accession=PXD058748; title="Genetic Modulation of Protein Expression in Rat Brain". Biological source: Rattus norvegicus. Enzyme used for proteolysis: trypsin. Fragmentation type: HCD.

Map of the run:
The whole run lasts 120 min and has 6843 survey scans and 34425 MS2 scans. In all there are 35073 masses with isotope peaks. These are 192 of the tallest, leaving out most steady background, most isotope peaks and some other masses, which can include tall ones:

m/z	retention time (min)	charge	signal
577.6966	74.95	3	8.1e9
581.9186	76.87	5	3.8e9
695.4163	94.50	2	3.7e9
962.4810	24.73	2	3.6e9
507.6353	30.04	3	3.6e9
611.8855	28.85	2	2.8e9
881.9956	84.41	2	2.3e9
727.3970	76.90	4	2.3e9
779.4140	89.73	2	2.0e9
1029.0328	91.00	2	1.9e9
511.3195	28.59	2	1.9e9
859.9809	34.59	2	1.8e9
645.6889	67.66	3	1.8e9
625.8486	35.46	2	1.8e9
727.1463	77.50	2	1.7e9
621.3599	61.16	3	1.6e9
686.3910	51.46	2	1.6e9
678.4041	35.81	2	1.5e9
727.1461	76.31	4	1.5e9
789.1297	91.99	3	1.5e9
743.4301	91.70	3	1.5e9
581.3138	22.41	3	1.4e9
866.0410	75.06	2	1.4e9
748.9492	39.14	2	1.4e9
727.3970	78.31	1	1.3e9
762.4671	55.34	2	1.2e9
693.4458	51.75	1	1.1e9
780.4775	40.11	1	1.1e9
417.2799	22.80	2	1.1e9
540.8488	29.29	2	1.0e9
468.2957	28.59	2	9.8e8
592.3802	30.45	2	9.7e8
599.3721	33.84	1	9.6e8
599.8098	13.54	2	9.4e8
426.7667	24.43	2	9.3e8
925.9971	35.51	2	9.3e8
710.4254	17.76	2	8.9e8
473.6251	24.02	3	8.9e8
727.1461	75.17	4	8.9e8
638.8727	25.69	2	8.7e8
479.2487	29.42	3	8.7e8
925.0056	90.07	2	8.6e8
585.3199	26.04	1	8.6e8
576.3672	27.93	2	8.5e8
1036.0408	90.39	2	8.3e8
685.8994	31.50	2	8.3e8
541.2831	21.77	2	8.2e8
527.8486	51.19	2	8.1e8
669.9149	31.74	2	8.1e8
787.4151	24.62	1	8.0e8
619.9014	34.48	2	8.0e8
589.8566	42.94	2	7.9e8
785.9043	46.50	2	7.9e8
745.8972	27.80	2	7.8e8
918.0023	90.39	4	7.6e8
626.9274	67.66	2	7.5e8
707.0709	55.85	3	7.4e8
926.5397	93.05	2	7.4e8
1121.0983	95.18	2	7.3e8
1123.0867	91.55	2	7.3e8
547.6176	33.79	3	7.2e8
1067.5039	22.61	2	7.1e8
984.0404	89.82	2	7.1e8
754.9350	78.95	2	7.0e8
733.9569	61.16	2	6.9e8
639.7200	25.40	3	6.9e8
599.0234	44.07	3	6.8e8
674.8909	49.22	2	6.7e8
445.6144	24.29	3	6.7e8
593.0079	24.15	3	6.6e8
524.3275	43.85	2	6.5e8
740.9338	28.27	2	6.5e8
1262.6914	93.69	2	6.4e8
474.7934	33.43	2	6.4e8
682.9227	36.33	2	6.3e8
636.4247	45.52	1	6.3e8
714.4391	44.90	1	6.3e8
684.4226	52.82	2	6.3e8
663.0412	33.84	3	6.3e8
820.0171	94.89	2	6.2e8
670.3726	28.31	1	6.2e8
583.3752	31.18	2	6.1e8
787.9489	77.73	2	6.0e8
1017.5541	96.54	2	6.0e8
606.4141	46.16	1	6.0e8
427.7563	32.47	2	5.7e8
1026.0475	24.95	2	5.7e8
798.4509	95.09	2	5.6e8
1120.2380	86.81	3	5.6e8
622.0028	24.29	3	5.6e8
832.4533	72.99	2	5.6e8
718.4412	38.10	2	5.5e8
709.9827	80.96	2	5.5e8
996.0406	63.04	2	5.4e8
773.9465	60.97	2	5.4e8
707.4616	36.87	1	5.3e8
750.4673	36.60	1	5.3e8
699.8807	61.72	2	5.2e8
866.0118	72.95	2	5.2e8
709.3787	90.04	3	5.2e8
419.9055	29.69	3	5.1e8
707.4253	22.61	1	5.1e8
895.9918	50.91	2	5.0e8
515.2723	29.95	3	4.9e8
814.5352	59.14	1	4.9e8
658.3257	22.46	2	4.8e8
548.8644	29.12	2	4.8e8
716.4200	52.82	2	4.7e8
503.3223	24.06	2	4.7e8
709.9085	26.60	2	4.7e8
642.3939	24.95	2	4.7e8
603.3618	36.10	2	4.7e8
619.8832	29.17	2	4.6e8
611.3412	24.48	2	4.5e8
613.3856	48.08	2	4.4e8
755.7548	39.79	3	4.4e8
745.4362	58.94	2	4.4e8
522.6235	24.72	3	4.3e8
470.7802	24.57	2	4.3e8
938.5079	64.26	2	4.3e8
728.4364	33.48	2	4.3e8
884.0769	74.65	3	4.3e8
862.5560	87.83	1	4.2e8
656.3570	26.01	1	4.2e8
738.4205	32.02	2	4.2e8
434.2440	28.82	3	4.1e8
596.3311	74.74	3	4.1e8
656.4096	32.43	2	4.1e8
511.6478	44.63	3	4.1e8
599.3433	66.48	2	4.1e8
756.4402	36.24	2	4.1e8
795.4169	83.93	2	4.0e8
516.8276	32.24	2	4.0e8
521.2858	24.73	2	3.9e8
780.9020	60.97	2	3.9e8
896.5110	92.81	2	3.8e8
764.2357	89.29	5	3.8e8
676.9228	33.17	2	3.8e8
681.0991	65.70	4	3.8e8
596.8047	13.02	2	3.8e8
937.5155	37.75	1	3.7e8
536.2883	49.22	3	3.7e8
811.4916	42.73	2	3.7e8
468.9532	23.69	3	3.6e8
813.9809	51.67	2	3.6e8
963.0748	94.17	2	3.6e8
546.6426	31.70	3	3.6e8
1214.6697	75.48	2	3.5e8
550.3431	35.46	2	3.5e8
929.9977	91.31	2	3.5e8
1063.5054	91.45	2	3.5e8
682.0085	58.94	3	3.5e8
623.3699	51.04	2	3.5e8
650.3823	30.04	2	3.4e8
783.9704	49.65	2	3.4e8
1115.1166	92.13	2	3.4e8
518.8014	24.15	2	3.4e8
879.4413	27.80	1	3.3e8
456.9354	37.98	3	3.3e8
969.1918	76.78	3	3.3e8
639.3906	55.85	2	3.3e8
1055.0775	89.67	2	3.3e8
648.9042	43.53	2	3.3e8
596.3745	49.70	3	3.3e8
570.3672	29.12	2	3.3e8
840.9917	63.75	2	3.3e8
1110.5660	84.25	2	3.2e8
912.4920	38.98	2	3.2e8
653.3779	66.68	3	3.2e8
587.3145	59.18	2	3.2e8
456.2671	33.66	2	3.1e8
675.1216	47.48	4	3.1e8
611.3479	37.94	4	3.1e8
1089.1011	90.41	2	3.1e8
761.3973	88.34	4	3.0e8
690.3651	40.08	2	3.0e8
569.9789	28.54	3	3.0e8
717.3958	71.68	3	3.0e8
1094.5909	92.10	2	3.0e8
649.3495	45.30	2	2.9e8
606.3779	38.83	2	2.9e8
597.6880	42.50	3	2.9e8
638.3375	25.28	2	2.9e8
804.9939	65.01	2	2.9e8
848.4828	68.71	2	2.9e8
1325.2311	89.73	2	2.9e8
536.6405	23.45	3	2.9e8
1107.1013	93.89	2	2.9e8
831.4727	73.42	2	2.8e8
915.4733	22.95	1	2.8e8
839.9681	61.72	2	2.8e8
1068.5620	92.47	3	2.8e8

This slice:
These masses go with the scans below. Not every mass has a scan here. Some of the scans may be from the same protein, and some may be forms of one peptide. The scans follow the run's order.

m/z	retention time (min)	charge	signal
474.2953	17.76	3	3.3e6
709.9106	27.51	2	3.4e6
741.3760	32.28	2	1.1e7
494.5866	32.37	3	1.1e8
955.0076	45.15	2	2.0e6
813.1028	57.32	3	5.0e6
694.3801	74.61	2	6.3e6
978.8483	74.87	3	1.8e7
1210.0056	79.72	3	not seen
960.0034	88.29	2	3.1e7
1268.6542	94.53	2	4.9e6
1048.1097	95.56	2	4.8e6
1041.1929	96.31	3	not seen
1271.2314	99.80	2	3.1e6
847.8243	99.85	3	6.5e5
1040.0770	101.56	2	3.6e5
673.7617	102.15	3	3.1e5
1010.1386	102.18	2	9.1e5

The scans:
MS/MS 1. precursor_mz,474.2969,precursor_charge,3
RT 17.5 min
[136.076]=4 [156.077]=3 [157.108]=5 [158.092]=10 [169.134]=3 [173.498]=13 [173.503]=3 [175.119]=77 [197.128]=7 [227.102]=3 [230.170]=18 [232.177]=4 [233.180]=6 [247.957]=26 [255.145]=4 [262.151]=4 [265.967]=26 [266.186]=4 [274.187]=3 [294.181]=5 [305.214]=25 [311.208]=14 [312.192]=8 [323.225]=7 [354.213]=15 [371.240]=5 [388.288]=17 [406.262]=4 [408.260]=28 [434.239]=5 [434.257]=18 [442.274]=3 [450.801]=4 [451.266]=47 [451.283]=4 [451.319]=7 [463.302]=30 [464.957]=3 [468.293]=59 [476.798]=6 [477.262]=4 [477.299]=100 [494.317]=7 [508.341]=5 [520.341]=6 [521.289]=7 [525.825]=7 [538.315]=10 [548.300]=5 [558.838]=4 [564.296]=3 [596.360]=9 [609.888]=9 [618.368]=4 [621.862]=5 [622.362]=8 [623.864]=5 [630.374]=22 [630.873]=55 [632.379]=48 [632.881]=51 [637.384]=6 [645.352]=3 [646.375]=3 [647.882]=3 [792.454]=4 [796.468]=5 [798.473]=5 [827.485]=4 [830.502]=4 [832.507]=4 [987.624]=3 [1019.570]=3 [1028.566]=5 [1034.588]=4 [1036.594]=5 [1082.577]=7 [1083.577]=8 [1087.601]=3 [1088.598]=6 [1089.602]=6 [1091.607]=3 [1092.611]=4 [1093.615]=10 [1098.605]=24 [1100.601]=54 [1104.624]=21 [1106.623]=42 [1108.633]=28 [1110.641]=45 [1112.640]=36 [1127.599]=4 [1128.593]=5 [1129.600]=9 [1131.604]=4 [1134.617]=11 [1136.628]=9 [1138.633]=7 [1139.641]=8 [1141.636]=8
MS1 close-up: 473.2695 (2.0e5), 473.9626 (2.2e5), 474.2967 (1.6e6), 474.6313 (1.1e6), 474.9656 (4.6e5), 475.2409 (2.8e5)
Explained peaks: 175.119 y1, 274.187 y2, 371.240 y3, 468.293 y4, 450.801 y5(2+), 987.624 y6, 494.317 y6(2+), 434.257 b1, 521.289 b2, 477.299 b3(2+), 525.825 b4(2+), 157.108 y1-H2O, 158.092 y1-NH3, 354.213 y3-NH3, 451.266 y4-NH3, 406.262 a1, 294.181 internal PPV, 305.214 tag ion
Plausible peptides:
#1 (+304.21)-ESK(+304.21)PPVR	0.99
From: E3 ubiquitin-protein ligase HUWE1 (Huwe1, P51593)

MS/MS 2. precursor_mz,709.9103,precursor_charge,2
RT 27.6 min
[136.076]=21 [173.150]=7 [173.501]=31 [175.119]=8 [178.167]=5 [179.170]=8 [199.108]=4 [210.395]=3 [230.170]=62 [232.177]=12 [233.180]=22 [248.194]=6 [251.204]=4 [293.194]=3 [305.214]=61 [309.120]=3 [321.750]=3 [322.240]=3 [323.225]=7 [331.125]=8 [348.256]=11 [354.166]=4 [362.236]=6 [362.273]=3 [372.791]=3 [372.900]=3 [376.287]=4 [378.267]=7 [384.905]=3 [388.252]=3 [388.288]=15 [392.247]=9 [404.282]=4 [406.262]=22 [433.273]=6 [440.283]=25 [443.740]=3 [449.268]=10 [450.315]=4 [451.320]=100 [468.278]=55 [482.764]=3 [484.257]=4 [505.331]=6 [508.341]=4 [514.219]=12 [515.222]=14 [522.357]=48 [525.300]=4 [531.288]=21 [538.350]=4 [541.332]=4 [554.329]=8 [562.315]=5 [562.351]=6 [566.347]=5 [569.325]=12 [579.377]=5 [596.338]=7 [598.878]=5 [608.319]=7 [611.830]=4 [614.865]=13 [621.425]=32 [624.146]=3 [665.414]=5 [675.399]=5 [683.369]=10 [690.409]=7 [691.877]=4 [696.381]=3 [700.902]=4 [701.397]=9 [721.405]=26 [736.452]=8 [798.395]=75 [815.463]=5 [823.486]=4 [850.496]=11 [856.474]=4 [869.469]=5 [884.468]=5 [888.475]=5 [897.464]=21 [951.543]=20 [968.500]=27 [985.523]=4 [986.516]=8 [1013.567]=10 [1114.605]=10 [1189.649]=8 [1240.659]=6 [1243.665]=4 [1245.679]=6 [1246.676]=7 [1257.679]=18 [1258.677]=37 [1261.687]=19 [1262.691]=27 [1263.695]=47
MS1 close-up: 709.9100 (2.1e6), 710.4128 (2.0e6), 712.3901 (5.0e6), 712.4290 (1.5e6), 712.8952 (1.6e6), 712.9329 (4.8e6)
Explained peaks: 451.320 y1, 522.357 y2, 621.425 y3, 736.452 y4, 850.496 y5, 951.543 y6, 468.278 b1, 569.325 b2, 683.369 b3, 798.395 b4, 897.464 b5, 968.500 b6, 505.331 y2-NH3, 440.283 a1, 541.332 a2, 869.469 a5, 700.902 precursor-H2O(2+), 701.397 precursor-NH3(2+), 331.125 internal TND, 136.076 Imm-Y, 305.214 tag ion
Plausible peptides:
#1 (+304.21)-YTNDVAK(+304.21)	0.99
From: Endosome-lysosome associated apoptosis and autophagy regulator 1 (Elapor1, F1MAB2)

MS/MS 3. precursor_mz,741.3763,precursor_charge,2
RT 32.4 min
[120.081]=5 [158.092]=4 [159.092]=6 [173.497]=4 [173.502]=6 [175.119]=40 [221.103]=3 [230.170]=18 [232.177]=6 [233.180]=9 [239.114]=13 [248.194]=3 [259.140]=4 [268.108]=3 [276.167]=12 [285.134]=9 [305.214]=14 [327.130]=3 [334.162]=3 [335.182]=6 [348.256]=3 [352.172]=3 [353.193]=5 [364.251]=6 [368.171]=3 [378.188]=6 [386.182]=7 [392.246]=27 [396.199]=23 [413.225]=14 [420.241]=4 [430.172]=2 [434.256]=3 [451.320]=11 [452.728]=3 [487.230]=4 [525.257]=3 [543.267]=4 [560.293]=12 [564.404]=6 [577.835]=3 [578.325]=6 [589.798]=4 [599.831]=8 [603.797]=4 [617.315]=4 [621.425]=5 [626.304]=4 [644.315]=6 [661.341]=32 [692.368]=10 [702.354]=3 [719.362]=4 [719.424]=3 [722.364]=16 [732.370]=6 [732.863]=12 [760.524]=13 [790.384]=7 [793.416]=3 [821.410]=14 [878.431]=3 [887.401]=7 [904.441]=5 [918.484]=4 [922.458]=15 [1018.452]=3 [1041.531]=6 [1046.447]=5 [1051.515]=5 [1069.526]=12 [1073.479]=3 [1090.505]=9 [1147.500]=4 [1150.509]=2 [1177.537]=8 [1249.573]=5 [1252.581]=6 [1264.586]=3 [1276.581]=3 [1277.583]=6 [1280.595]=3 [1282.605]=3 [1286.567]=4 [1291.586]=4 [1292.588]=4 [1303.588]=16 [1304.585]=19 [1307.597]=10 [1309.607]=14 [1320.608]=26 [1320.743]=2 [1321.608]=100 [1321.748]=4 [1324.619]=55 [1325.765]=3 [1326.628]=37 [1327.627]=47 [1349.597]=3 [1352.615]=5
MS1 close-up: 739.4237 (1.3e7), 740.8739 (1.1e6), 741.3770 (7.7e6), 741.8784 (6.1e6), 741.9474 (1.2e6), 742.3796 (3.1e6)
Explained peaks: 175.119 y1, 276.167 y2, 413.225 y3, 560.293 y4, 661.341 y5, 790.384 y6, 1090.505 y8, 392.246 b1, 578.325 b2, 692.368 b3, 821.410 b4, 922.458 b5, 1069.526 b6, 603.797 b7(2+), 158.092 y1-NH3, 259.140 y2-NH3, 396.199 y3-NH3, 543.267 y4-NH3, 644.315 y5-NH3, 887.401 y7-NH3, 1073.479 y8-NH3, 1051.515 b6-H2O, 364.251 a1, 793.416 a4, 1041.531 a6, 732.370 precursor-H2O(2+), 732.863 precursor-NH3(2+), 368.171 internal TFH-H2O, 386.182 internal TFH, 430.172 internal WNE, 487.230 internal TFHT, 120.081 Imm-F, 159.092 Imm-W, 305.214 tag ion
Plausible peptides:
#1 (+304.21)-SWNETFHTR	0.99
From: ATP synthase peripheral stalk subunit d, mitochondrial (Atp5pd, P31399)

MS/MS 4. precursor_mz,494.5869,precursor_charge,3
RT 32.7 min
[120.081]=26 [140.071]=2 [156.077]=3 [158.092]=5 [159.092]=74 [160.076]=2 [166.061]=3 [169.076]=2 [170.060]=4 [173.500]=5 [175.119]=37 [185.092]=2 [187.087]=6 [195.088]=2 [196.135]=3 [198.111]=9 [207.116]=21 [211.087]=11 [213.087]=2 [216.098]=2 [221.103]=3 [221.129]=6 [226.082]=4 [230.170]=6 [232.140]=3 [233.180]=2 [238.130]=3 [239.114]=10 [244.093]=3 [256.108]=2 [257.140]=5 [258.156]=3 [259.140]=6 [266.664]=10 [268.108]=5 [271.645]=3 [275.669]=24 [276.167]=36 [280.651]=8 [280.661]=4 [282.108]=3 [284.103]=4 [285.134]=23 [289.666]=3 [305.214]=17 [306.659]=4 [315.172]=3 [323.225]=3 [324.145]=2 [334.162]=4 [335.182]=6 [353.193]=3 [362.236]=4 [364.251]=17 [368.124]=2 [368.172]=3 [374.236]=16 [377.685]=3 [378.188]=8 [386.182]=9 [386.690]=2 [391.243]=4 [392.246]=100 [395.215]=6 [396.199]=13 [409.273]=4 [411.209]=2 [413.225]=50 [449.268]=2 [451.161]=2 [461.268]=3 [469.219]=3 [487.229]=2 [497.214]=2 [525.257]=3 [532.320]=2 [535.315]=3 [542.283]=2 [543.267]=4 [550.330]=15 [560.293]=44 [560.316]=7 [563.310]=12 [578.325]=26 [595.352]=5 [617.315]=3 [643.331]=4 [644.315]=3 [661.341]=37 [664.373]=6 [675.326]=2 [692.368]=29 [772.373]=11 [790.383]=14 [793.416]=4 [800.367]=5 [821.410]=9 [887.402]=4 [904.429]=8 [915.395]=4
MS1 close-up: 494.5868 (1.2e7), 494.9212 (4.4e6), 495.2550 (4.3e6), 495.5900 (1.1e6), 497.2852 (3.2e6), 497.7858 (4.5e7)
The same neutral mass as scan 3, in a different charge state and at about the same time. Shared peaks include that scan's b3, b4, y1, y2, y3, y4, y5 and y6.
Explained peaks: 175.119 y1, 276.167 y2, 413.225 y3, 207.116 y3(2+), 560.293 y4, 280.651 y4(2+), 661.341 y5, 790.383 y6, 904.429 y7, 392.246 b1, 578.325 b2, 692.368 b3, 821.410 b4, 158.092 y1-NH3, 258.156 y2-H2O, 259.140 y2-NH3, 395.215 y3-H2O, 396.199 y3-NH3, 198.111 y3-H2O(2+), 542.283 y4-H2O, 543.267 y4-NH3, 271.645 y4-H2O(2+), 643.331 y5-H2O, 644.315 y5-NH3, 772.373 y6-H2O, 386.690 y6-H2O(2+), 887.402 y7-NH3, 560.316 b2-H2O, 364.251 a1, 550.330 a2, 664.373 a3, 793.416 a4, 216.098 internal NE-CO, 221.103 internal HT-H2O, 226.082 internal NE-H2O, 239.114 internal HT, 244.093 internal NE, 257.140 internal FH-CO, 285.134 internal FH, 368.172 internal TFH-H2O, 386.182 internal TFH, 487.229 internal TFHT, 120.081 Imm-F, 159.092 Imm-W, 305.214 tag ion
Plausible peptides:
#1 (+304.21)-SWNETFHTR	0.99
From: ATP synthase peripheral stalk subunit d, mitochondrial (Atp5pd, P31399)

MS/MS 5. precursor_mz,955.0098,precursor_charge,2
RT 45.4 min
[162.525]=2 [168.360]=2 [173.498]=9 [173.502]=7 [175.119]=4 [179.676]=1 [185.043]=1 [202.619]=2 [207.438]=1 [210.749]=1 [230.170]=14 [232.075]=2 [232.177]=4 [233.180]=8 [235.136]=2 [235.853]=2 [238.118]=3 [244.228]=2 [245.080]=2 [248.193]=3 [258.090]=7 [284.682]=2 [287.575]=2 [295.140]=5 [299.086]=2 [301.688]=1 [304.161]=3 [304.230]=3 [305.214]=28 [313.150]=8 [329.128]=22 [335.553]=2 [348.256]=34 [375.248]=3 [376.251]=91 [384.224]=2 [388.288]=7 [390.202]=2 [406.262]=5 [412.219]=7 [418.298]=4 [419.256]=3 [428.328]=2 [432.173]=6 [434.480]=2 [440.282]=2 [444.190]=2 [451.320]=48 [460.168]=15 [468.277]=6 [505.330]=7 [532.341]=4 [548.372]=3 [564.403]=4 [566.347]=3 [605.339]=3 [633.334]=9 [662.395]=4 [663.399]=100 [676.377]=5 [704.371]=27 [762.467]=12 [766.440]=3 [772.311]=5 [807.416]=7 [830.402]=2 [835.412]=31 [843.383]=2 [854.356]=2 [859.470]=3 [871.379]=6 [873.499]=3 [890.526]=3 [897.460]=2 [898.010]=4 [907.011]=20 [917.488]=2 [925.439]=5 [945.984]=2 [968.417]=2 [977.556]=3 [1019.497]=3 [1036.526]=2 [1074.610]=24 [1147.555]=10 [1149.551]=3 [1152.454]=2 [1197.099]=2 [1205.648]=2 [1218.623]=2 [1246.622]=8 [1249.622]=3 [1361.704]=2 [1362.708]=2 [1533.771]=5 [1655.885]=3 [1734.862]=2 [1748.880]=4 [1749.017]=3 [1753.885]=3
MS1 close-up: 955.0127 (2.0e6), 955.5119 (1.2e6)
Explained peaks: 451.320 y1, 566.347 y2, 663.399 y3, 762.467 y4, 890.526 y5, 977.556 y6, 1074.610 y7, 1205.648 y8, 1533.771 y11, 376.251 b1, 633.334 b3, 704.371 b4, 835.412 b5, 1019.497 b7, 1147.555 b8, 1246.622 b9, 873.499 y5-NH3, 348.256 a1, 605.339 a3, 676.377 a4, 807.416 a5, 1218.623 a9, 232.075 internal C(+57.02)A, 258.090 internal PC(+57.02), 295.140 internal PSQ-H2O, 313.150 internal PSQ, 329.128 internal PC(+57.02)A, 412.219 internal PSQV, 444.190 internal MPSQ, 460.168 internal PC(+57.02)AM, 305.214 tag ion
Plausible peptides:
#1 (+304.21)-APC(+57.02)AMPSQVPDK(+304.21)	0.99
From: RCG46046 (Astn1, A6ID38)

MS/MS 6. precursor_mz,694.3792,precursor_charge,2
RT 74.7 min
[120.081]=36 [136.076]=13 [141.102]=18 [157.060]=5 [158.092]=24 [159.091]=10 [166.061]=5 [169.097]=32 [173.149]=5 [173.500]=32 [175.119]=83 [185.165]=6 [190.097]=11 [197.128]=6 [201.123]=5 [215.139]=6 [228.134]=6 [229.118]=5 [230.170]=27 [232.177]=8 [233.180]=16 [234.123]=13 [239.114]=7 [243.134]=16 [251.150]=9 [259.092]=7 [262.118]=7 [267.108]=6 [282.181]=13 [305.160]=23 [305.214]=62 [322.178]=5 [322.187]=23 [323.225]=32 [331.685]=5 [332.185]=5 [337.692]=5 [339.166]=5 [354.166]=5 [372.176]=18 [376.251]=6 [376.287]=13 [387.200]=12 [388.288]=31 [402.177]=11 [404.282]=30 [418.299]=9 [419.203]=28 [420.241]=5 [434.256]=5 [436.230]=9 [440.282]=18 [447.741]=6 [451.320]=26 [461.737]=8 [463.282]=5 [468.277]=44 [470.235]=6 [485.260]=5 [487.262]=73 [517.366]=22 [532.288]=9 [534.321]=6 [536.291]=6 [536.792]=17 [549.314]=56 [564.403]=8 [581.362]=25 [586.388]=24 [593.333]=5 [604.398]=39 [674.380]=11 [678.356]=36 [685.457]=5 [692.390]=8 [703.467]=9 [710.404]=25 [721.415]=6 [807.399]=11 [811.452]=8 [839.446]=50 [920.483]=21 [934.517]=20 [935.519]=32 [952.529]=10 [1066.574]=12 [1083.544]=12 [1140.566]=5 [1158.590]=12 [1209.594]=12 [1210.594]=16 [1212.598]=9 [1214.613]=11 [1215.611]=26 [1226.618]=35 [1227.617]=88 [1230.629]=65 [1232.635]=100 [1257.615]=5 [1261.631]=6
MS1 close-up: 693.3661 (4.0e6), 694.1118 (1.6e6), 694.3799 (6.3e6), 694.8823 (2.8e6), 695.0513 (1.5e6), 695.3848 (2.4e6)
Explained peaks: 175.119 y1, 322.187 y2, 436.230 y3, 549.314 y4, 678.356 y5, 807.399 y6, 920.483 y7, 468.277 b1, 581.362 b2, 710.404 b3, 839.446 b4, 952.529 b5, 1066.574 b6, 158.092 y1-NH3, 305.160 y2-NH3, 419.203 y3-NH3, 532.288 y4-NH3, 692.390 b3-H2O, 934.517 b5-H2O, 440.282 a1, 811.452 a4, 354.166 internal LEE-H2O, 372.176 internal LEE, 485.260 internal LEEL, 120.081 Imm-F, 136.076 Imm-Y, 305.214 tag ion
Plausible peptides:
#1 (+304.21)-YLEELNFR	0.99
From: ubiquitinyl hydrolase 1 (Usp11, A0A8L2QN44)

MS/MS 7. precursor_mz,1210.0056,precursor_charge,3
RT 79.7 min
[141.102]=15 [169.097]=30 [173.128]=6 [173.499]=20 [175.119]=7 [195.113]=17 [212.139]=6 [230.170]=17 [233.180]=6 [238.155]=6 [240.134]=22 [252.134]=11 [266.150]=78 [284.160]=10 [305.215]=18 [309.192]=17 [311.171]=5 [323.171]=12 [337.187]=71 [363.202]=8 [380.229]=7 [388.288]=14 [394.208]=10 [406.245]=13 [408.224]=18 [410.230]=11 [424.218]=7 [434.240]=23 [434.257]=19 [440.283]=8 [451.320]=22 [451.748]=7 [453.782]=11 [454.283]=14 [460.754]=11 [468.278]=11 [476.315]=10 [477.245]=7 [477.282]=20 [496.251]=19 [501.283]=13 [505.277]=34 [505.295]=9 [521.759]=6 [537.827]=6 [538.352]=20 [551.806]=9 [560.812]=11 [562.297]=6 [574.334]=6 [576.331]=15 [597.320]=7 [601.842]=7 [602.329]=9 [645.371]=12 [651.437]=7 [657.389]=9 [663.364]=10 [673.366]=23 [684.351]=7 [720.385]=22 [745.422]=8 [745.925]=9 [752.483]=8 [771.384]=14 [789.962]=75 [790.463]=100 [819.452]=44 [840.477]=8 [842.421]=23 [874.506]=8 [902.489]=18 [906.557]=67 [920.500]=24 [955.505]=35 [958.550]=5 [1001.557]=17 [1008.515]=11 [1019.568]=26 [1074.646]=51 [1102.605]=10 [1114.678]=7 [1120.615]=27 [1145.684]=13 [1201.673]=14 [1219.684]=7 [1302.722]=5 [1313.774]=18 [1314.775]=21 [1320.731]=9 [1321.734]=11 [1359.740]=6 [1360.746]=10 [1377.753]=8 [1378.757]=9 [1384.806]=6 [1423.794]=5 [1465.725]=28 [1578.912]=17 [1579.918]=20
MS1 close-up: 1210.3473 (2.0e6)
Explained peaks: 451.320 y1, 538.352 y2, 651.437 y3, 752.483 y4, 906.557 y6, 453.782 y6(2+), 1074.646 y8, 537.827 y8(2+), 1145.684 y9, 1313.774 y11, 657.389 y11(2+), 1384.806 y12, 1578.912 y14, 789.962 y14(2+), 434.257 b1, 505.295 b2, 576.331 b3, 663.364 b4, 720.385 b5, 819.452 b6, 920.500 b7, 1019.568 b8, 1120.615 b9, 1219.684 b10, 1320.731 b11, 1377.753 b12, 902.489 b7-H2O, 1001.557 b8-H2O, 1102.605 b9-H2O, 1201.673 b10-H2O, 1302.722 b11-H2O, 1359.740 b12-H2O, 240.134 internal PAA, 252.134 internal GPP, 266.150 internal PPA, 311.171 internal AAPA, 323.171 internal GPPA, 337.187 internal PPAA, 363.202 internal PAPP, 408.224 internal PAAPA, 424.218 internal PAPGT, 434.240 internal PPAAP, 505.277 internal PPAAPA, 305.215 tag ion, 790.463 y14(2+) iso1, 1314.775 y11 iso1, 1321.734 b11 iso1, 1378.757 b12 iso1, 1579.918 y14 iso1
Plausible peptides:
#1 (+304.21)-EAASGVTVTVTGPPAAPAPAPPAPAAPAPGTLSK(+304.21)	0.90
From: Voltage-dependent calcium channel gamma-8 subunit (Cacng8, Q8VHW5)

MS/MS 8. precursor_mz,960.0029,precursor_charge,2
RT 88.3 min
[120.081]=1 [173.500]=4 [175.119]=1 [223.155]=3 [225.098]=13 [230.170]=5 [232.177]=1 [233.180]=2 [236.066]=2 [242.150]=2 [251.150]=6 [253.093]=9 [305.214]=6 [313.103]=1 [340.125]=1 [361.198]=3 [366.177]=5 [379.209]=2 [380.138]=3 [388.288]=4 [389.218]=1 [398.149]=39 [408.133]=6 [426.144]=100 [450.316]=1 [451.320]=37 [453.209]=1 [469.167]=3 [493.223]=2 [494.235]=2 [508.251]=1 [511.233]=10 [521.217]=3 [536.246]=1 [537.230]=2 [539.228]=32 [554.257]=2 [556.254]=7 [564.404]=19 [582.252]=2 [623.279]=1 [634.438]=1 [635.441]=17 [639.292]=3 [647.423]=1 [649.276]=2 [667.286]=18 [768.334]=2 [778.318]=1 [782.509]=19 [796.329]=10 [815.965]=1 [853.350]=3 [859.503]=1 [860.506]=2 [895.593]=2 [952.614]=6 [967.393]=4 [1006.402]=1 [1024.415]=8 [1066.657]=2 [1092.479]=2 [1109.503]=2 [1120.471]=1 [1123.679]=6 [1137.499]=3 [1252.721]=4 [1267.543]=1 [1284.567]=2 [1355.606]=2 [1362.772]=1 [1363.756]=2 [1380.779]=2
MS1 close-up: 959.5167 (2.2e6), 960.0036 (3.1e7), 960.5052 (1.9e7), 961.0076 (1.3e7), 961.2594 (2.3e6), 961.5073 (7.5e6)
Explained peaks: 451.320 y1, 564.404 y2, 635.441 y3, 782.509 y4, 895.593 y5, 952.614 y6, 1066.657 y7, 1123.679 y8, 1252.721 y9, 1380.779 y10, 815.965 y12(2+), 426.144 b3, 539.228 b4, 667.286 b5, 796.329 b6, 853.350 b7, 967.393 b8, 1024.415 b9, 1137.499 b10, 1284.567 b11, 1355.606 b12, 1362.772 y10-H2O, 1363.756 y10-NH3, 408.133 b3-H2O, 521.217 b4-H2O, 649.276 b5-H2O, 778.318 b6-H2O, 1006.402 b9-H2O, 1120.471 b10-NH3, 1267.543 b11-NH3, 398.149 a3, 511.233 a4, 639.292 a5, 768.334 a6, 1109.503 a10, 223.155 internal HL-CO, 225.098 internal DH-CO, 242.150 internal LQ, 251.150 internal HL, 253.093 internal DH, 366.177 internal DHL, 379.209 internal HLQ, 389.218 internal GIFA, 494.235 internal DHLQ, 508.251 internal HLQE, 120.081 Imm-F, 305.214 tag ion
Plausible peptides:
#1 (+42.01)-MDHLQEGNGIFALK(+304.21)	0.99
From: Serpin B6 (Serpinb6a, A0ABK0LM84)

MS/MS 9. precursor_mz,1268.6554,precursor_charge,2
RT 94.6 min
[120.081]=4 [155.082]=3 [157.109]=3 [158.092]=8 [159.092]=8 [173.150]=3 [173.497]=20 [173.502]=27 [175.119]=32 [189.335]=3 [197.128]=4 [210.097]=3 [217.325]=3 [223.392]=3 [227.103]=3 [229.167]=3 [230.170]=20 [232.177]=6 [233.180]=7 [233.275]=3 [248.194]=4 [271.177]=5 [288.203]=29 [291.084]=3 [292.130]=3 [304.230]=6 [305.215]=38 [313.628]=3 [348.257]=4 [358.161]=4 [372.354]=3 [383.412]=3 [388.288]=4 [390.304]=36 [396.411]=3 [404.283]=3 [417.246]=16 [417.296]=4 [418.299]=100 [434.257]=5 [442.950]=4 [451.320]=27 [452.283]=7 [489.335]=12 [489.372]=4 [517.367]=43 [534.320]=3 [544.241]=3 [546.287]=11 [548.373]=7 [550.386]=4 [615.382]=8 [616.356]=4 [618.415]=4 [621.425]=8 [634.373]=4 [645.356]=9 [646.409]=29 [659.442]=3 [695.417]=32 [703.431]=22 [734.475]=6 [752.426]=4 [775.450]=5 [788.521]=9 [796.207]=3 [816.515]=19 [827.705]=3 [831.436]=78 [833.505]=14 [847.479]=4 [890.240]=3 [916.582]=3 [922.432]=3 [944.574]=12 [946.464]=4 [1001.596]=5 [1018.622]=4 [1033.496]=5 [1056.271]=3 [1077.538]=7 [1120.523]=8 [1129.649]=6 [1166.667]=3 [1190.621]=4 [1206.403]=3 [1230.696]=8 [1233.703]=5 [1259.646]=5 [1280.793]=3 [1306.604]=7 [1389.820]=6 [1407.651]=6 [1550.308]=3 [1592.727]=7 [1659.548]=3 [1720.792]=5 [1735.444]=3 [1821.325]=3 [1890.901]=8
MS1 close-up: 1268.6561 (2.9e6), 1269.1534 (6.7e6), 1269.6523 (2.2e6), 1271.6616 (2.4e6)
Explained peaks: 175.119 y1, 288.203 y2, 417.246 y3, 546.287 y4, 645.356 y5, 831.436 y6, 946.464 y7, 1033.496 y8, 1120.523 y9, 1306.604 y10, 1407.651 y11, 1592.727 y13, 1720.792 y14, 1890.901 y16, 418.299 b1, 517.367 b2, 646.409 b3, 703.431 b4, 816.515 b5, 944.574 b6, 1001.596 b7, 1129.649 b8, 1230.696 b9, 157.109 y1-H2O, 158.092 y1-NH3, 271.177 y2-NH3, 390.304 a1, 489.372 a2, 618.415 a3, 788.521 a5, 916.582 a6, 1259.646 precursor-H2O(2+), 358.161 internal VEE, 544.241 internal WVEE, 159.092 Imm-W, 305.215 tag ion
Plausible peptides:
#1 (+304.21)-LVEGLQGQTWSSDWVEELR	0.99
From: 2-hydroxyacyl-CoA lyase 2 (Ilvbl, A6K931)

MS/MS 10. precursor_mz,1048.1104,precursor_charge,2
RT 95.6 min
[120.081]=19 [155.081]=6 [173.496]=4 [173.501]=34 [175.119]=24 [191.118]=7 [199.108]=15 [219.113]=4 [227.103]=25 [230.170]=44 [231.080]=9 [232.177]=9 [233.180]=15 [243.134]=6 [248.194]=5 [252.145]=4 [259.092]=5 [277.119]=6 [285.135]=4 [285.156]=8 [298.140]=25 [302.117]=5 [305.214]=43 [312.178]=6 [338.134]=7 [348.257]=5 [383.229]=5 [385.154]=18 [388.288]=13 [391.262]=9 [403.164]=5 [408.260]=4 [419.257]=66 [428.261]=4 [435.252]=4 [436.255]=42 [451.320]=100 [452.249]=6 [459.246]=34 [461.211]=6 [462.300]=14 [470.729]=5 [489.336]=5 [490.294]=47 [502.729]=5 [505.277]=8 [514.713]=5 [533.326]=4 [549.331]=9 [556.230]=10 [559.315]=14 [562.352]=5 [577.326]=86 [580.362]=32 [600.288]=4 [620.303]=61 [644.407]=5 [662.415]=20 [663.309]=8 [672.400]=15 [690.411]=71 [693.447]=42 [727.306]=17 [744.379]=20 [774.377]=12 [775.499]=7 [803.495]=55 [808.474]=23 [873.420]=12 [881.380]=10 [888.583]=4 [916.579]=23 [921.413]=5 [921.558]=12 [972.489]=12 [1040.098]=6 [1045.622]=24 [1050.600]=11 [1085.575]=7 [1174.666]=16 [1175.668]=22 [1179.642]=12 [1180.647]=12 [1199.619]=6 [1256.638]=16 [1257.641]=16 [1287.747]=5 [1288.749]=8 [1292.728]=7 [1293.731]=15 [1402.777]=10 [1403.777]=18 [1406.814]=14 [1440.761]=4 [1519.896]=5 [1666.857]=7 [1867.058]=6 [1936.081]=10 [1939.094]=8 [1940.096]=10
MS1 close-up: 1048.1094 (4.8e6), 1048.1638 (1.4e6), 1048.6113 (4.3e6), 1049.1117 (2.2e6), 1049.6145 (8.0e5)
Explained peaks: 451.320 y1, 580.362 y2, 693.447 y3, 808.474 y4, 921.558 y5, 1050.600 y6, 1179.642 y7, 1292.728 y8, 419.257 b1, 490.294 b2, 577.326 b3, 690.411 b4, 803.495 b5, 916.579 b6, 1045.622 b7, 1174.666 b8, 1287.747 b9, 1402.777 b10, 562.352 y2-H2O, 559.315 b3-H2O, 672.400 b4-H2O, 391.262 a1, 462.300 a2, 549.331 a3, 662.415 a4, 775.499 a5, 888.583 a6, 243.134 internal LE, 259.092 internal EE, 305.214 tag ion, 1175.668 b8 iso1, 1180.647 y7 iso1
Plausible peptides:
#1 (+304.21)-NASILLEELDLEK(+304.21)	0.99
From: Ankyrin repeat domain-containing protein 17 (Ankrd17, A0A8I6AAR9)
Likely interfering peptide: (+304.21)-M(+15.99)C(+57.02)DPGM(+15.99)TAFEPEALGNLVEGLDFHR, charge 3, m/z 1048.16; its peaks: 175.119 y1, 312.178 y2, 459.246 y3, 727.306 b3, 744.379 y6, 873.420 y7, 881.380 b5, 972.489 y8, 1085.575 y9, 1199.619 y10, 1256.638 y11, 1440.761 y13, 1666.857 y15

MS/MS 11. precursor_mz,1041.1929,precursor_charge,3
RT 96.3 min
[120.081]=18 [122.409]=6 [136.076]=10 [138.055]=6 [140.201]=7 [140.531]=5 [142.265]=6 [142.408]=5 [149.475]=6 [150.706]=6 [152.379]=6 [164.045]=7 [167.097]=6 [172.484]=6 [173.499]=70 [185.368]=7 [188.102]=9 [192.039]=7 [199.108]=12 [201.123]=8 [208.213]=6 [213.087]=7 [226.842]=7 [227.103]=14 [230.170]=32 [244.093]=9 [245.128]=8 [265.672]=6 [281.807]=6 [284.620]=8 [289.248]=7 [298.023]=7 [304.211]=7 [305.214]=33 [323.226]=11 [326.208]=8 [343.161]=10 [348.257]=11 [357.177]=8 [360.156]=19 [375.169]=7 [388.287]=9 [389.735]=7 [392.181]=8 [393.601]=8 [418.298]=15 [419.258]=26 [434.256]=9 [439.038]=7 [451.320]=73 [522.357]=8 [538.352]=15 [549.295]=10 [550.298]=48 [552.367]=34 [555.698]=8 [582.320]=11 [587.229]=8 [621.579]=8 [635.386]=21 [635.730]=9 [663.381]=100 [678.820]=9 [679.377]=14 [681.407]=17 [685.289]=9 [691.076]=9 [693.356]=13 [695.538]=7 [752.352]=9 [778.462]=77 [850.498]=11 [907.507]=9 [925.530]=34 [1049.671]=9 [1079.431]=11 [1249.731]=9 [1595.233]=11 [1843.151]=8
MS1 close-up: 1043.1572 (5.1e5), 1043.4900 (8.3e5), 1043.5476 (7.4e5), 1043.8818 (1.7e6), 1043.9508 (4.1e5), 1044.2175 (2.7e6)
Explained peaks: 451.320 y1, 552.367 y2, 681.407 y3, 778.462 y4, 389.735 y4(2+), 925.530 y5, 419.258 b1, 550.298 b2, 663.381 b3, 907.507 b5, 635.386 a3, 199.108 internal PE-CO, 227.103 internal PE, 244.093 internal DQ, 245.128 internal PF, 343.161 internal DLN, 357.177 internal LNE, 360.156 internal PFD, 120.081 Imm-F, 305.214 tag ion
Plausible peptides:
#1 (+304.21)-NMIPFDQM(+15.99)TIDDLNEVFPETK(+304.21)	0.90
From: ATP synthase peripheral stalk subunit d, mitochondrial (Atp5pd, P31399)

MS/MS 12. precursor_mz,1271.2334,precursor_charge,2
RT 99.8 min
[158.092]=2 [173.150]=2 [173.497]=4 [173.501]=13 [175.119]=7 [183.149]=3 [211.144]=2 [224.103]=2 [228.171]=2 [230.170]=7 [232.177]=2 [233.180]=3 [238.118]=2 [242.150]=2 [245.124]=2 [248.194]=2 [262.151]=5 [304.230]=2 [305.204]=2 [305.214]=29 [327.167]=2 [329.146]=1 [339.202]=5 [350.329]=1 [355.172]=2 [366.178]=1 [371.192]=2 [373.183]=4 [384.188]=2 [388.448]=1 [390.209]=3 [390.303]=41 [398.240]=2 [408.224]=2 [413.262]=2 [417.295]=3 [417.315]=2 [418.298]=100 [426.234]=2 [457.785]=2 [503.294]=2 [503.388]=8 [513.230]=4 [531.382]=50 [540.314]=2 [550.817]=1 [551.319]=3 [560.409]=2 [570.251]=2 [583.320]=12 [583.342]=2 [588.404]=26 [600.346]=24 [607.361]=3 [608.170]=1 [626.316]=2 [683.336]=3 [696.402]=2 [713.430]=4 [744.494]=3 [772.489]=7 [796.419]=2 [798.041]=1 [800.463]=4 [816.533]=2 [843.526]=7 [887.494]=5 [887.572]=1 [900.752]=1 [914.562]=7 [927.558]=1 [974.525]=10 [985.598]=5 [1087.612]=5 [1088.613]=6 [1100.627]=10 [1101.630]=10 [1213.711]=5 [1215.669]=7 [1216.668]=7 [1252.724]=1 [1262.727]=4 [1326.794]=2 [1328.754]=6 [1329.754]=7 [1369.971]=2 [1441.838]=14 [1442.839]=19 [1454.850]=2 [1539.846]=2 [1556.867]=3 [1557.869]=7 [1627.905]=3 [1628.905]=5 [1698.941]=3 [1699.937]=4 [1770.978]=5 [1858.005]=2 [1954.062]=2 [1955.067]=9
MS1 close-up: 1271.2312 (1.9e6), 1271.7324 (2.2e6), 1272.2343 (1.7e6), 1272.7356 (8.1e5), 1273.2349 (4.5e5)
Explained peaks: 175.119 y1, 262.151 y2, 390.209 y3, 503.294 y4, 600.346 y5, 713.430 y6, 800.463 y7, 887.494 y8, 974.525 y9, 1087.612 y10, 1215.669 y11, 1328.754 y12, 1441.838 y13, 1556.867 y14, 1627.905 y15, 1698.941 y16, 1954.062 y19, 418.298 b1, 531.382 b2, 588.404 b3, 772.489 b5, 843.526 b6, 914.562 b7, 985.598 b8, 1100.627 b9, 1213.711 b10, 1326.794 b11, 1454.850 b12, 158.092 y1-NH3, 245.124 y2-NH3, 373.183 y3-NH3, 583.320 y5-NH3, 696.402 y6-NH3, 1539.846 y14-NH3, 390.303 a1, 503.388 a2, 560.409 a3, 744.494 a5, 1262.727 precursor-NH3(2+), 183.149 internal LP-CO, 211.144 internal LP, 242.150 internal LQ, 327.167 internal PSAA, 329.146 internal AAAD, 339.202 internal PLQ, 371.192 internal AADI, 426.234 internal PLQS, 513.230 internal PSAAAD, 305.214 tag ion, 1088.613 y10 iso1, 1101.630 b9 iso1, 1216.668 y11 iso1, 1329.754 y12 iso1, 1442.839 y13 iso1, 1628.905 y15 iso1, 1699.937 y16 iso1
Plausible peptides:
#1 (+304.21)-LLGPSAAADILQLSSSLPLQSR	0.99
From: E3 ubiquitin-protein ligase HUWE1 (Huwe1, P51593)

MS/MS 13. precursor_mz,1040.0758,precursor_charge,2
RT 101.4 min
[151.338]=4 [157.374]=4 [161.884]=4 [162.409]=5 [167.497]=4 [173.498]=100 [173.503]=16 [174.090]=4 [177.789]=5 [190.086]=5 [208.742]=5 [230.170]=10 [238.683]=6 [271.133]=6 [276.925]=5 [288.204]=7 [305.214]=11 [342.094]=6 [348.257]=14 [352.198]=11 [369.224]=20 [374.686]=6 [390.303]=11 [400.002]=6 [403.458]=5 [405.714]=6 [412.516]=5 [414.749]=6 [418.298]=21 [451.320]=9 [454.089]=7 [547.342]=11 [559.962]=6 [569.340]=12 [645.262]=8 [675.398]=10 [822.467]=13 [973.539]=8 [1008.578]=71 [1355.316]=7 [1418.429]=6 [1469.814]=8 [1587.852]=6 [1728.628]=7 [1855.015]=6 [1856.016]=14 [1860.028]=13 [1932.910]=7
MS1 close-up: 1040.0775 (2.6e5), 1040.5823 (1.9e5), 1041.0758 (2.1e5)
Explained peaks: 369.224 y3, 569.340 y5, 418.298 b1, 547.342 b2, 675.398 b3, 822.467 b4, 352.198 y3-NH3, 390.303 a1, 305.214 tag ion
Plausible peptides:
#1 (+304.21)-LEQFVSILM(+15.99)ESIPPR	0.99
From: Purine nucleoside phosphorylase (Pnp, P85973)

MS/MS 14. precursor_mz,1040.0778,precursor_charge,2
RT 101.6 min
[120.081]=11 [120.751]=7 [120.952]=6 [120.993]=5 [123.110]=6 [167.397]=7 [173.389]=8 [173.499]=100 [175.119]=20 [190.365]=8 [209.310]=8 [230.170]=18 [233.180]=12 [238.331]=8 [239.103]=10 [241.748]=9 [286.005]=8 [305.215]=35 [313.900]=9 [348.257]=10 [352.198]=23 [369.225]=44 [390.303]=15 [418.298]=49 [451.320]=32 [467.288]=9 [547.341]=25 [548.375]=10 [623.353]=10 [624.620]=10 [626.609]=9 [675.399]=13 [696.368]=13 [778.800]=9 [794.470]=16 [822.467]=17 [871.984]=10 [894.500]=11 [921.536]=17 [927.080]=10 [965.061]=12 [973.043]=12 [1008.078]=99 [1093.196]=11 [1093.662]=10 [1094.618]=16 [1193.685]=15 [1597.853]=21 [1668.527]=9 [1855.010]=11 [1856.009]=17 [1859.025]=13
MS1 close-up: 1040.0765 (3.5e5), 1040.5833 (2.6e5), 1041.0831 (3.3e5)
Same precursor as scan 13 and at about the same time. The peaks in common include scan 13's b1, b2, b3, b4 and y3.
Explained peaks: 175.119 y1, 369.225 y3, 418.298 b1, 547.341 b2, 675.399 b3, 822.467 b4, 921.536 b5, 1597.853 b11, 352.198 y3-NH3, 894.500 y8-CH4SO, 1094.618 y10-CH4SO, 1193.685 y11-CH4SO, 390.303 a1, 794.470 a4, 1008.078 precursor-CH4SO(2+), 120.081 Imm-F, 305.215 tag ion
Plausible peptides:
#1 (+304.21)-LEQFVSILM(+15.99)ESIPPR	0.99
From: Purine nucleoside phosphorylase (Pnp, P85973)

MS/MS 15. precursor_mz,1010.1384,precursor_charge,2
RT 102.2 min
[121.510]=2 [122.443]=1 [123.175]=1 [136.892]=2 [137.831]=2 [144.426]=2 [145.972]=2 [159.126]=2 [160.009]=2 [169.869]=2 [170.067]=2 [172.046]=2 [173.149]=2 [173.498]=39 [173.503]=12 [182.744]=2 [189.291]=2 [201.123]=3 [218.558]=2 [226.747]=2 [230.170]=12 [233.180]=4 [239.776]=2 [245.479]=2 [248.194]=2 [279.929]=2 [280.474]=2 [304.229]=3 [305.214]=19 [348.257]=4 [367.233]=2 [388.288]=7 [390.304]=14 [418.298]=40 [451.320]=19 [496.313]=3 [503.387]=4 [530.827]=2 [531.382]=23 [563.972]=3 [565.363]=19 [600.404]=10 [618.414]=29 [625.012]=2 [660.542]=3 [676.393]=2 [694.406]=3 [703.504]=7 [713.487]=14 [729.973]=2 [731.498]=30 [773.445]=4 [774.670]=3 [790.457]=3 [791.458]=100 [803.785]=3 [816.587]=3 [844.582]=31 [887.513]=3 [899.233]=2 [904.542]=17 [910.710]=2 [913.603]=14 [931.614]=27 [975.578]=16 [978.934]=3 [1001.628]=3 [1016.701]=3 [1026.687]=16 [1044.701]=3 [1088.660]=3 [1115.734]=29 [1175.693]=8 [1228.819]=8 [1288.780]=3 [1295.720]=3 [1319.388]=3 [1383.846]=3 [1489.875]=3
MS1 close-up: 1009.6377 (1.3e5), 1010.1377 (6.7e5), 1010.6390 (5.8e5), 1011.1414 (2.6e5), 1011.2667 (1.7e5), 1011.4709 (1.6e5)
Explained peaks: 451.320 y1, 565.363 y2, 694.406 y3, 791.458 y4, 904.542 y5, 975.578 y6, 1088.660 y7, 1175.693 y8, 1288.780 y9, 418.298 b1, 531.382 b2, 618.414 b3, 731.498 b4, 844.582 b5, 931.614 b6, 1044.701 b7, 1115.734 b8, 1228.819 b9, 676.393 y3-H2O, 773.445 y4-H2O, 887.513 y5-NH3, 1383.846 y10-H2O, 600.404 b3-H2O, 713.487 b4-H2O, 913.603 b6-H2O, 1026.687 b7-H2O, 390.304 a1, 503.387 a2, 703.504 a4, 816.587 a5, 1016.701 a7, 1001.628 precursor-NH3(2+), 201.123 internal LS, 305.214 tag ion
Plausible peptides:
#1 (+304.21)-LLSLISIALPENK(+304.21)	0.99
From: E3 ubiquitin-protein ligase HUWE1 (Huwe1, P51593)

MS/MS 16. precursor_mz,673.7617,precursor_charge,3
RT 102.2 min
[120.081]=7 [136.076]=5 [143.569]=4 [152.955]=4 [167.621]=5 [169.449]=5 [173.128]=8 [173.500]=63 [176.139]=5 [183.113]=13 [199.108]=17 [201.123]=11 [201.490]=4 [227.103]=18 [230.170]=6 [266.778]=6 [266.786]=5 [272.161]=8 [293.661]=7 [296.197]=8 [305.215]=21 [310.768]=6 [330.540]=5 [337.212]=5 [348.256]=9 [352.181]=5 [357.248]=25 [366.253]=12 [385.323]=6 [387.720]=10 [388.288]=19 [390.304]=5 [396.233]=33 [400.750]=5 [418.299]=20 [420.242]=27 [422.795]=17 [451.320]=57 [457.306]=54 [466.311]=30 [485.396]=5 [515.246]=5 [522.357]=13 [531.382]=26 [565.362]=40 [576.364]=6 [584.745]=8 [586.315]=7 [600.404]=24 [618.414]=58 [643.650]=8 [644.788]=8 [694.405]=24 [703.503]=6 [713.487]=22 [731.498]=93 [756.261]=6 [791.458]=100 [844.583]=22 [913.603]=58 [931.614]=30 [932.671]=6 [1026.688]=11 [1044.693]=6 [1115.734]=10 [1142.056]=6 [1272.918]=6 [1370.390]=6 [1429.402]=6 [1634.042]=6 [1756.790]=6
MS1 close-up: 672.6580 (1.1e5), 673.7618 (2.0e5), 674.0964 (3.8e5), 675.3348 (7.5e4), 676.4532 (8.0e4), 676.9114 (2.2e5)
Same neutral mass as scan 15, at another charge and at about the same time. The peaks in common include scan 15's b5, b6, b7, b8, y1, y2, y3 and y4.
Explained peaks: 451.320 y1, 565.362 y2, 694.405 y3, 791.458 y4, 396.233 y4(2+), 418.299 b1, 531.382 b2, 618.414 b3, 731.498 b4, 844.583 b5, 931.614 b6, 1044.693 b7, 1115.734 b8, 387.720 y4-NH3(2+), 600.404 b3-H2O, 713.487 b4-H2O, 913.603 b6-H2O, 1026.688 b7-H2O, 390.304 a1, 703.503 a4, 173.128 internal LS-CO, 183.113 internal LS-H2O, 199.108 internal PE-CO, 201.123 internal LS, 227.103 internal PE, 272.161 internal SIA, 305.215 tag ion
Plausible peptides:
#1 (+304.21)-LLSLISIALPENK(+304.21)	0.99
From: E3 ubiquitin-protein ligase HUWE1 (Huwe1, P51593)

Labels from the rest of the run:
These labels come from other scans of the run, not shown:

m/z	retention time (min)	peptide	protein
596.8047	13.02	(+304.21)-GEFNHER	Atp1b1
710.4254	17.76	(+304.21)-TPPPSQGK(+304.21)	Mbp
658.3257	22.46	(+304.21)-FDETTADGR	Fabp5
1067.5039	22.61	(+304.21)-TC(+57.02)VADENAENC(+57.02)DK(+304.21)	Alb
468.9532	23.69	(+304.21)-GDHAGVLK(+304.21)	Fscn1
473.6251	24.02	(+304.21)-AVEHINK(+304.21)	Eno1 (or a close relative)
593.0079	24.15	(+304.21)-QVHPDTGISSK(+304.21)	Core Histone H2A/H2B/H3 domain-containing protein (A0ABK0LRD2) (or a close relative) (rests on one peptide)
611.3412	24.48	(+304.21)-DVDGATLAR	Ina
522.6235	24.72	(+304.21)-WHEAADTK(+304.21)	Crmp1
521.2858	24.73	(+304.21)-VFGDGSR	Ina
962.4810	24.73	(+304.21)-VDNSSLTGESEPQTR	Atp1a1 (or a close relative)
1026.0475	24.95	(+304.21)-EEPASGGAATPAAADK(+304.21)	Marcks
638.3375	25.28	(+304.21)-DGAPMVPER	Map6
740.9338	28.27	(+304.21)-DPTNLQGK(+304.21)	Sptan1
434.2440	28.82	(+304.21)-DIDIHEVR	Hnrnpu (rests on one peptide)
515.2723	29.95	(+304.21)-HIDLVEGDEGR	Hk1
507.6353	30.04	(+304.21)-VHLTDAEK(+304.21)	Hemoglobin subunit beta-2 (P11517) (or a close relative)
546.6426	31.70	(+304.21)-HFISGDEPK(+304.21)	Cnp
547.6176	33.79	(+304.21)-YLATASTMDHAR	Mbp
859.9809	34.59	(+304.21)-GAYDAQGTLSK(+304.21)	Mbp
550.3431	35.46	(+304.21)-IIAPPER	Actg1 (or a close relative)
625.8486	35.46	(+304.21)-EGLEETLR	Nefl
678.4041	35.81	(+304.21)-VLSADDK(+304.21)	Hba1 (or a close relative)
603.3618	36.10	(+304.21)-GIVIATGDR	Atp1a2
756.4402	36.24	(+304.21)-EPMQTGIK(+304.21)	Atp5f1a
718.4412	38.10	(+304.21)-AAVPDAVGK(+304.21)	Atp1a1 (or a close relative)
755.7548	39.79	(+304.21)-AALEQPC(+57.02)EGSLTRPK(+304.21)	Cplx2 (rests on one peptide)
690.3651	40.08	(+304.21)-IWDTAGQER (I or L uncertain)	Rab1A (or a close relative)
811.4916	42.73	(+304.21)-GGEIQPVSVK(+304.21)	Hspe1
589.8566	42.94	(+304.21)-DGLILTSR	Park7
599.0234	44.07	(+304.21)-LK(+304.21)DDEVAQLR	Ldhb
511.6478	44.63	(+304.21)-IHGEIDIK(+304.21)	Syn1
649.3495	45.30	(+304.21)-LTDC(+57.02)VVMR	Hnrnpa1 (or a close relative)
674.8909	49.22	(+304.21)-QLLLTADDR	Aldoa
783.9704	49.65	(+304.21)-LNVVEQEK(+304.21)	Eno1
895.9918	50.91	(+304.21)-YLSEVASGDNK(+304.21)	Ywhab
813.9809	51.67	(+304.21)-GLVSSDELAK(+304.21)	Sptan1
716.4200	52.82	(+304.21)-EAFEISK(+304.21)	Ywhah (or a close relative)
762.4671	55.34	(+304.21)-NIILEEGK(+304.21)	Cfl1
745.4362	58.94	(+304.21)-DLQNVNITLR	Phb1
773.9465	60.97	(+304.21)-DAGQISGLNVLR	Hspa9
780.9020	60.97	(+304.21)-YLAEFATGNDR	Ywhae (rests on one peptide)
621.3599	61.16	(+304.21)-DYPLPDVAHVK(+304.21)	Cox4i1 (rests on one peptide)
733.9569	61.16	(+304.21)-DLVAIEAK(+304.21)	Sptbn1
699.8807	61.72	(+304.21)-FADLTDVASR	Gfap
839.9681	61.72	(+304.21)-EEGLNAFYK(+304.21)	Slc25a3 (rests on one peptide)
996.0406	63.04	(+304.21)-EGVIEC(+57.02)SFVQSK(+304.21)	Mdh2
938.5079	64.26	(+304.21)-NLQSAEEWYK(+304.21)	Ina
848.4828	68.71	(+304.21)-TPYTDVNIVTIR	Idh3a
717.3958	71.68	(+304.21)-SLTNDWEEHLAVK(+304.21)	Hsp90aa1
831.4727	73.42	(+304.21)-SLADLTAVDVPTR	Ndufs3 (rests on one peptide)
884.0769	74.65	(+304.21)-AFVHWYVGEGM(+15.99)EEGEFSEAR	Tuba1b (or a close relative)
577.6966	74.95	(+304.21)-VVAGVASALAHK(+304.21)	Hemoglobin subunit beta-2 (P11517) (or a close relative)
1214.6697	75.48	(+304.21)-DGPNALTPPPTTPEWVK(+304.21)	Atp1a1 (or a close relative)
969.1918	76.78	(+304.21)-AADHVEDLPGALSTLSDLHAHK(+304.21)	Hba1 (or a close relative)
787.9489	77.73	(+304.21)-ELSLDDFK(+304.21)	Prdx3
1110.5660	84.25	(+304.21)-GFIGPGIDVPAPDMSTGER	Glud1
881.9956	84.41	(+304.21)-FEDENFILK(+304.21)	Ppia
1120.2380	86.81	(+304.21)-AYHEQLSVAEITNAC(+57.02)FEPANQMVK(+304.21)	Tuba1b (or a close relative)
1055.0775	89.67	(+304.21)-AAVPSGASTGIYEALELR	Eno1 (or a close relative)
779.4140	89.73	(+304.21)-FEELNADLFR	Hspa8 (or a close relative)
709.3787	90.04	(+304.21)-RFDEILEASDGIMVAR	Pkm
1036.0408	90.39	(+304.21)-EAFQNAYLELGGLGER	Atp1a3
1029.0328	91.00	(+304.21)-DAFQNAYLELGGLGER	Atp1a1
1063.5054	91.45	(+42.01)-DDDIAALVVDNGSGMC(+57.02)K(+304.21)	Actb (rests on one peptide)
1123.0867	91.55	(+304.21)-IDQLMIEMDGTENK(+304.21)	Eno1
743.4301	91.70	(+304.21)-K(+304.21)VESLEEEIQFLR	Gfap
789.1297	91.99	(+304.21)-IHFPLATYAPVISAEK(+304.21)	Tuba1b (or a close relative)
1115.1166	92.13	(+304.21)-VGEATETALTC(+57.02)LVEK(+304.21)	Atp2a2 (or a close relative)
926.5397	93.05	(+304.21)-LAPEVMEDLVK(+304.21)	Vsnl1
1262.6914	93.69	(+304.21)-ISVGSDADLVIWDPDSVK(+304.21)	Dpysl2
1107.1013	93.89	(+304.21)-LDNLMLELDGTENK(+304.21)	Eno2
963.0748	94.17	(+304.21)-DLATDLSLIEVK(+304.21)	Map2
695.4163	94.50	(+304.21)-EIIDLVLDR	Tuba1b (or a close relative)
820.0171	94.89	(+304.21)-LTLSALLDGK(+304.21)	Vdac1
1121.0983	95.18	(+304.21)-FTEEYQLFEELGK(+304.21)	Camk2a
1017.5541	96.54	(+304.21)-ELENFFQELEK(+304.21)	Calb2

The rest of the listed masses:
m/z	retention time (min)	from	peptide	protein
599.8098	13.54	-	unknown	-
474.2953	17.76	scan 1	(+304.21)-ESK(+304.21)PPVR	Huwe1
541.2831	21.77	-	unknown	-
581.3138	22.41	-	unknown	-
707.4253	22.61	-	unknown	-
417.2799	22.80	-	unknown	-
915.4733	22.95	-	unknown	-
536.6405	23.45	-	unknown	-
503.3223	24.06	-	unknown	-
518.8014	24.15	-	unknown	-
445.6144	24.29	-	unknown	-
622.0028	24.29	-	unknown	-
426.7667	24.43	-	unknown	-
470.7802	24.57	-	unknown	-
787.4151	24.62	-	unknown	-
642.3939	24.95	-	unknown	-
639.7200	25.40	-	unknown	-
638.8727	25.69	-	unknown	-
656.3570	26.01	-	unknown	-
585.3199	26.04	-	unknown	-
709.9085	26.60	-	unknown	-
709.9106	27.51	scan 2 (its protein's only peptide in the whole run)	(+304.21)-YTNDVAK(+304.21)	Elapor1 (rests on one peptide)
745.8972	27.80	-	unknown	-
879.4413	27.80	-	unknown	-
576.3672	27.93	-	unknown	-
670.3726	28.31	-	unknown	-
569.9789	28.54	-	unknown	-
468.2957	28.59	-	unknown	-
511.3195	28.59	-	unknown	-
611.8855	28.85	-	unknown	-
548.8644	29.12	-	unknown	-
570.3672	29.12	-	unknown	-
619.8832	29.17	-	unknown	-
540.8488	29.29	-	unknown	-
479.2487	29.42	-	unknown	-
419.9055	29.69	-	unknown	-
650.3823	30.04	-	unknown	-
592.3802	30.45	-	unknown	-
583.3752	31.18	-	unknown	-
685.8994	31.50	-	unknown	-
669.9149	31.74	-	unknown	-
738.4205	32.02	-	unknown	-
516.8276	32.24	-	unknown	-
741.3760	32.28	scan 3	(+304.21)-SWNETFHTR	Atp5pd
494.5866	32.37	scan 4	(+304.21)-SWNETFHTR	Atp5pd
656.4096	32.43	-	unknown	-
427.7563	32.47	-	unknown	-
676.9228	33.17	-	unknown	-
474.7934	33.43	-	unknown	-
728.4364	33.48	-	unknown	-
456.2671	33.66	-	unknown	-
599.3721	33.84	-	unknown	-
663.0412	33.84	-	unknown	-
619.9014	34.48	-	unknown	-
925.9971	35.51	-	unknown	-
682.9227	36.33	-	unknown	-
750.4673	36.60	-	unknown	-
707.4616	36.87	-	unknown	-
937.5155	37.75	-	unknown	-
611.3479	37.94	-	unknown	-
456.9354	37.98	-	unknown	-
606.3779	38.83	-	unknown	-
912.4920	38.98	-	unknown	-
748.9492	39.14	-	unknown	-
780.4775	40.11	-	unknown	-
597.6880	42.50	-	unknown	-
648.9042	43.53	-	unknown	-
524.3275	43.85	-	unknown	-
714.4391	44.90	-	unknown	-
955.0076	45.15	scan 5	(+304.21)-APC(+57.02)AMPSQVPDK(+304.21)	Astn1
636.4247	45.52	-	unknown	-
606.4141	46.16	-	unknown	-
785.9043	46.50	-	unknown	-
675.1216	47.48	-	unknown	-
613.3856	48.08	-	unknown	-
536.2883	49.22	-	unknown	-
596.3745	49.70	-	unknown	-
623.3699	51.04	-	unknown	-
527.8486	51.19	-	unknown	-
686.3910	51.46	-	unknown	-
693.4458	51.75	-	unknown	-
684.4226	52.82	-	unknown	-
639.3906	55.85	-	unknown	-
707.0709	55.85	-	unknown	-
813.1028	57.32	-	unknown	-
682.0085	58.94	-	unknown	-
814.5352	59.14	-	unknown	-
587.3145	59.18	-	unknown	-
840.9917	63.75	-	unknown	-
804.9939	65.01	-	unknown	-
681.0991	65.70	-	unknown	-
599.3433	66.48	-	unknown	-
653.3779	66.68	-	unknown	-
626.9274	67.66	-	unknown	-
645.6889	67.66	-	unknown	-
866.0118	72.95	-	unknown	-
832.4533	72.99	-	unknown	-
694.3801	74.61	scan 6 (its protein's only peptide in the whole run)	(+304.21)-YLEELNFR	Usp11 (rests on one peptide)
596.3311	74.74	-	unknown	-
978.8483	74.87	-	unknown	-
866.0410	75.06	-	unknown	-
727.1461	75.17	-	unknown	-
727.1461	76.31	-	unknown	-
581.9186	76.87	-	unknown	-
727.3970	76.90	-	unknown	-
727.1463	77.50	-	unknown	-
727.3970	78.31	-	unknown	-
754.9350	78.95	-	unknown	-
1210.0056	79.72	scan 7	(+304.21)-EAASGVTVTVTGPPAAPAPAPPAPAAPAPGTLSK(+304.21)	Cacng8
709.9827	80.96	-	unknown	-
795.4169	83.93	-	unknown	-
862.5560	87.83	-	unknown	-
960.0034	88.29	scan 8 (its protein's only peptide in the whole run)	(+42.01)-MDHLQEGNGIFALK(+304.21)	Serpinb6a (rests on one peptide)
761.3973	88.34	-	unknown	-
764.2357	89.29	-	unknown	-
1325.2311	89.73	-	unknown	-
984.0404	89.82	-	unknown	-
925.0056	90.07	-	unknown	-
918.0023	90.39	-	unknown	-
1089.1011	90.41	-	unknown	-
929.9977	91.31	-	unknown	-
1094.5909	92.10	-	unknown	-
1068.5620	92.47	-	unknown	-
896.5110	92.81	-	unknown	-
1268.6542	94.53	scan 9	(+304.21)-LVEGLQGQTWSSDWVEELR	Ilvbl
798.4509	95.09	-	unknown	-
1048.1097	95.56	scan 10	(+304.21)-NASILLEELDLEK(+304.21)	Ankrd17
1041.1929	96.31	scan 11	(+304.21)-NMIPFDQM(+15.99)TIDDLNEVFPETK(+304.21)	Atp5pd
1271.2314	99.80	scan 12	(+304.21)-LLGPSAAADILQLSSSLPLQSR	Huwe1
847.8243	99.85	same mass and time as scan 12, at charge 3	(+304.21)-LLGPSAAADILQLSSSLPLQSR	Huwe1
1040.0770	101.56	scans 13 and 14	(+304.21)-LEQFVSILM(+15.99)ESIPPR	Pnp
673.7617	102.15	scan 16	(+304.21)-LLSLISIALPENK(+304.21)	Huwe1
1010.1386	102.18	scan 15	(+304.21)-LLSLISIALPENK(+304.21)	Huwe1

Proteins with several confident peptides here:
- Scans 1, 12, 15 and 16: 3 peptides of E3 ubiquitin-protein ligase HUWE1 (Huwe1, P51593). These scans cover residues 2657-2678, 3534-3546 and 3975-3981 of its 4454 residues.
- Scans 3, 4 and 11: 2 peptides of ATP synthase peripheral stalk subunit d, mitochondrial (Atp5pd, P31399). These scans cover residues 33-41 and 124-144 of its 161 residues.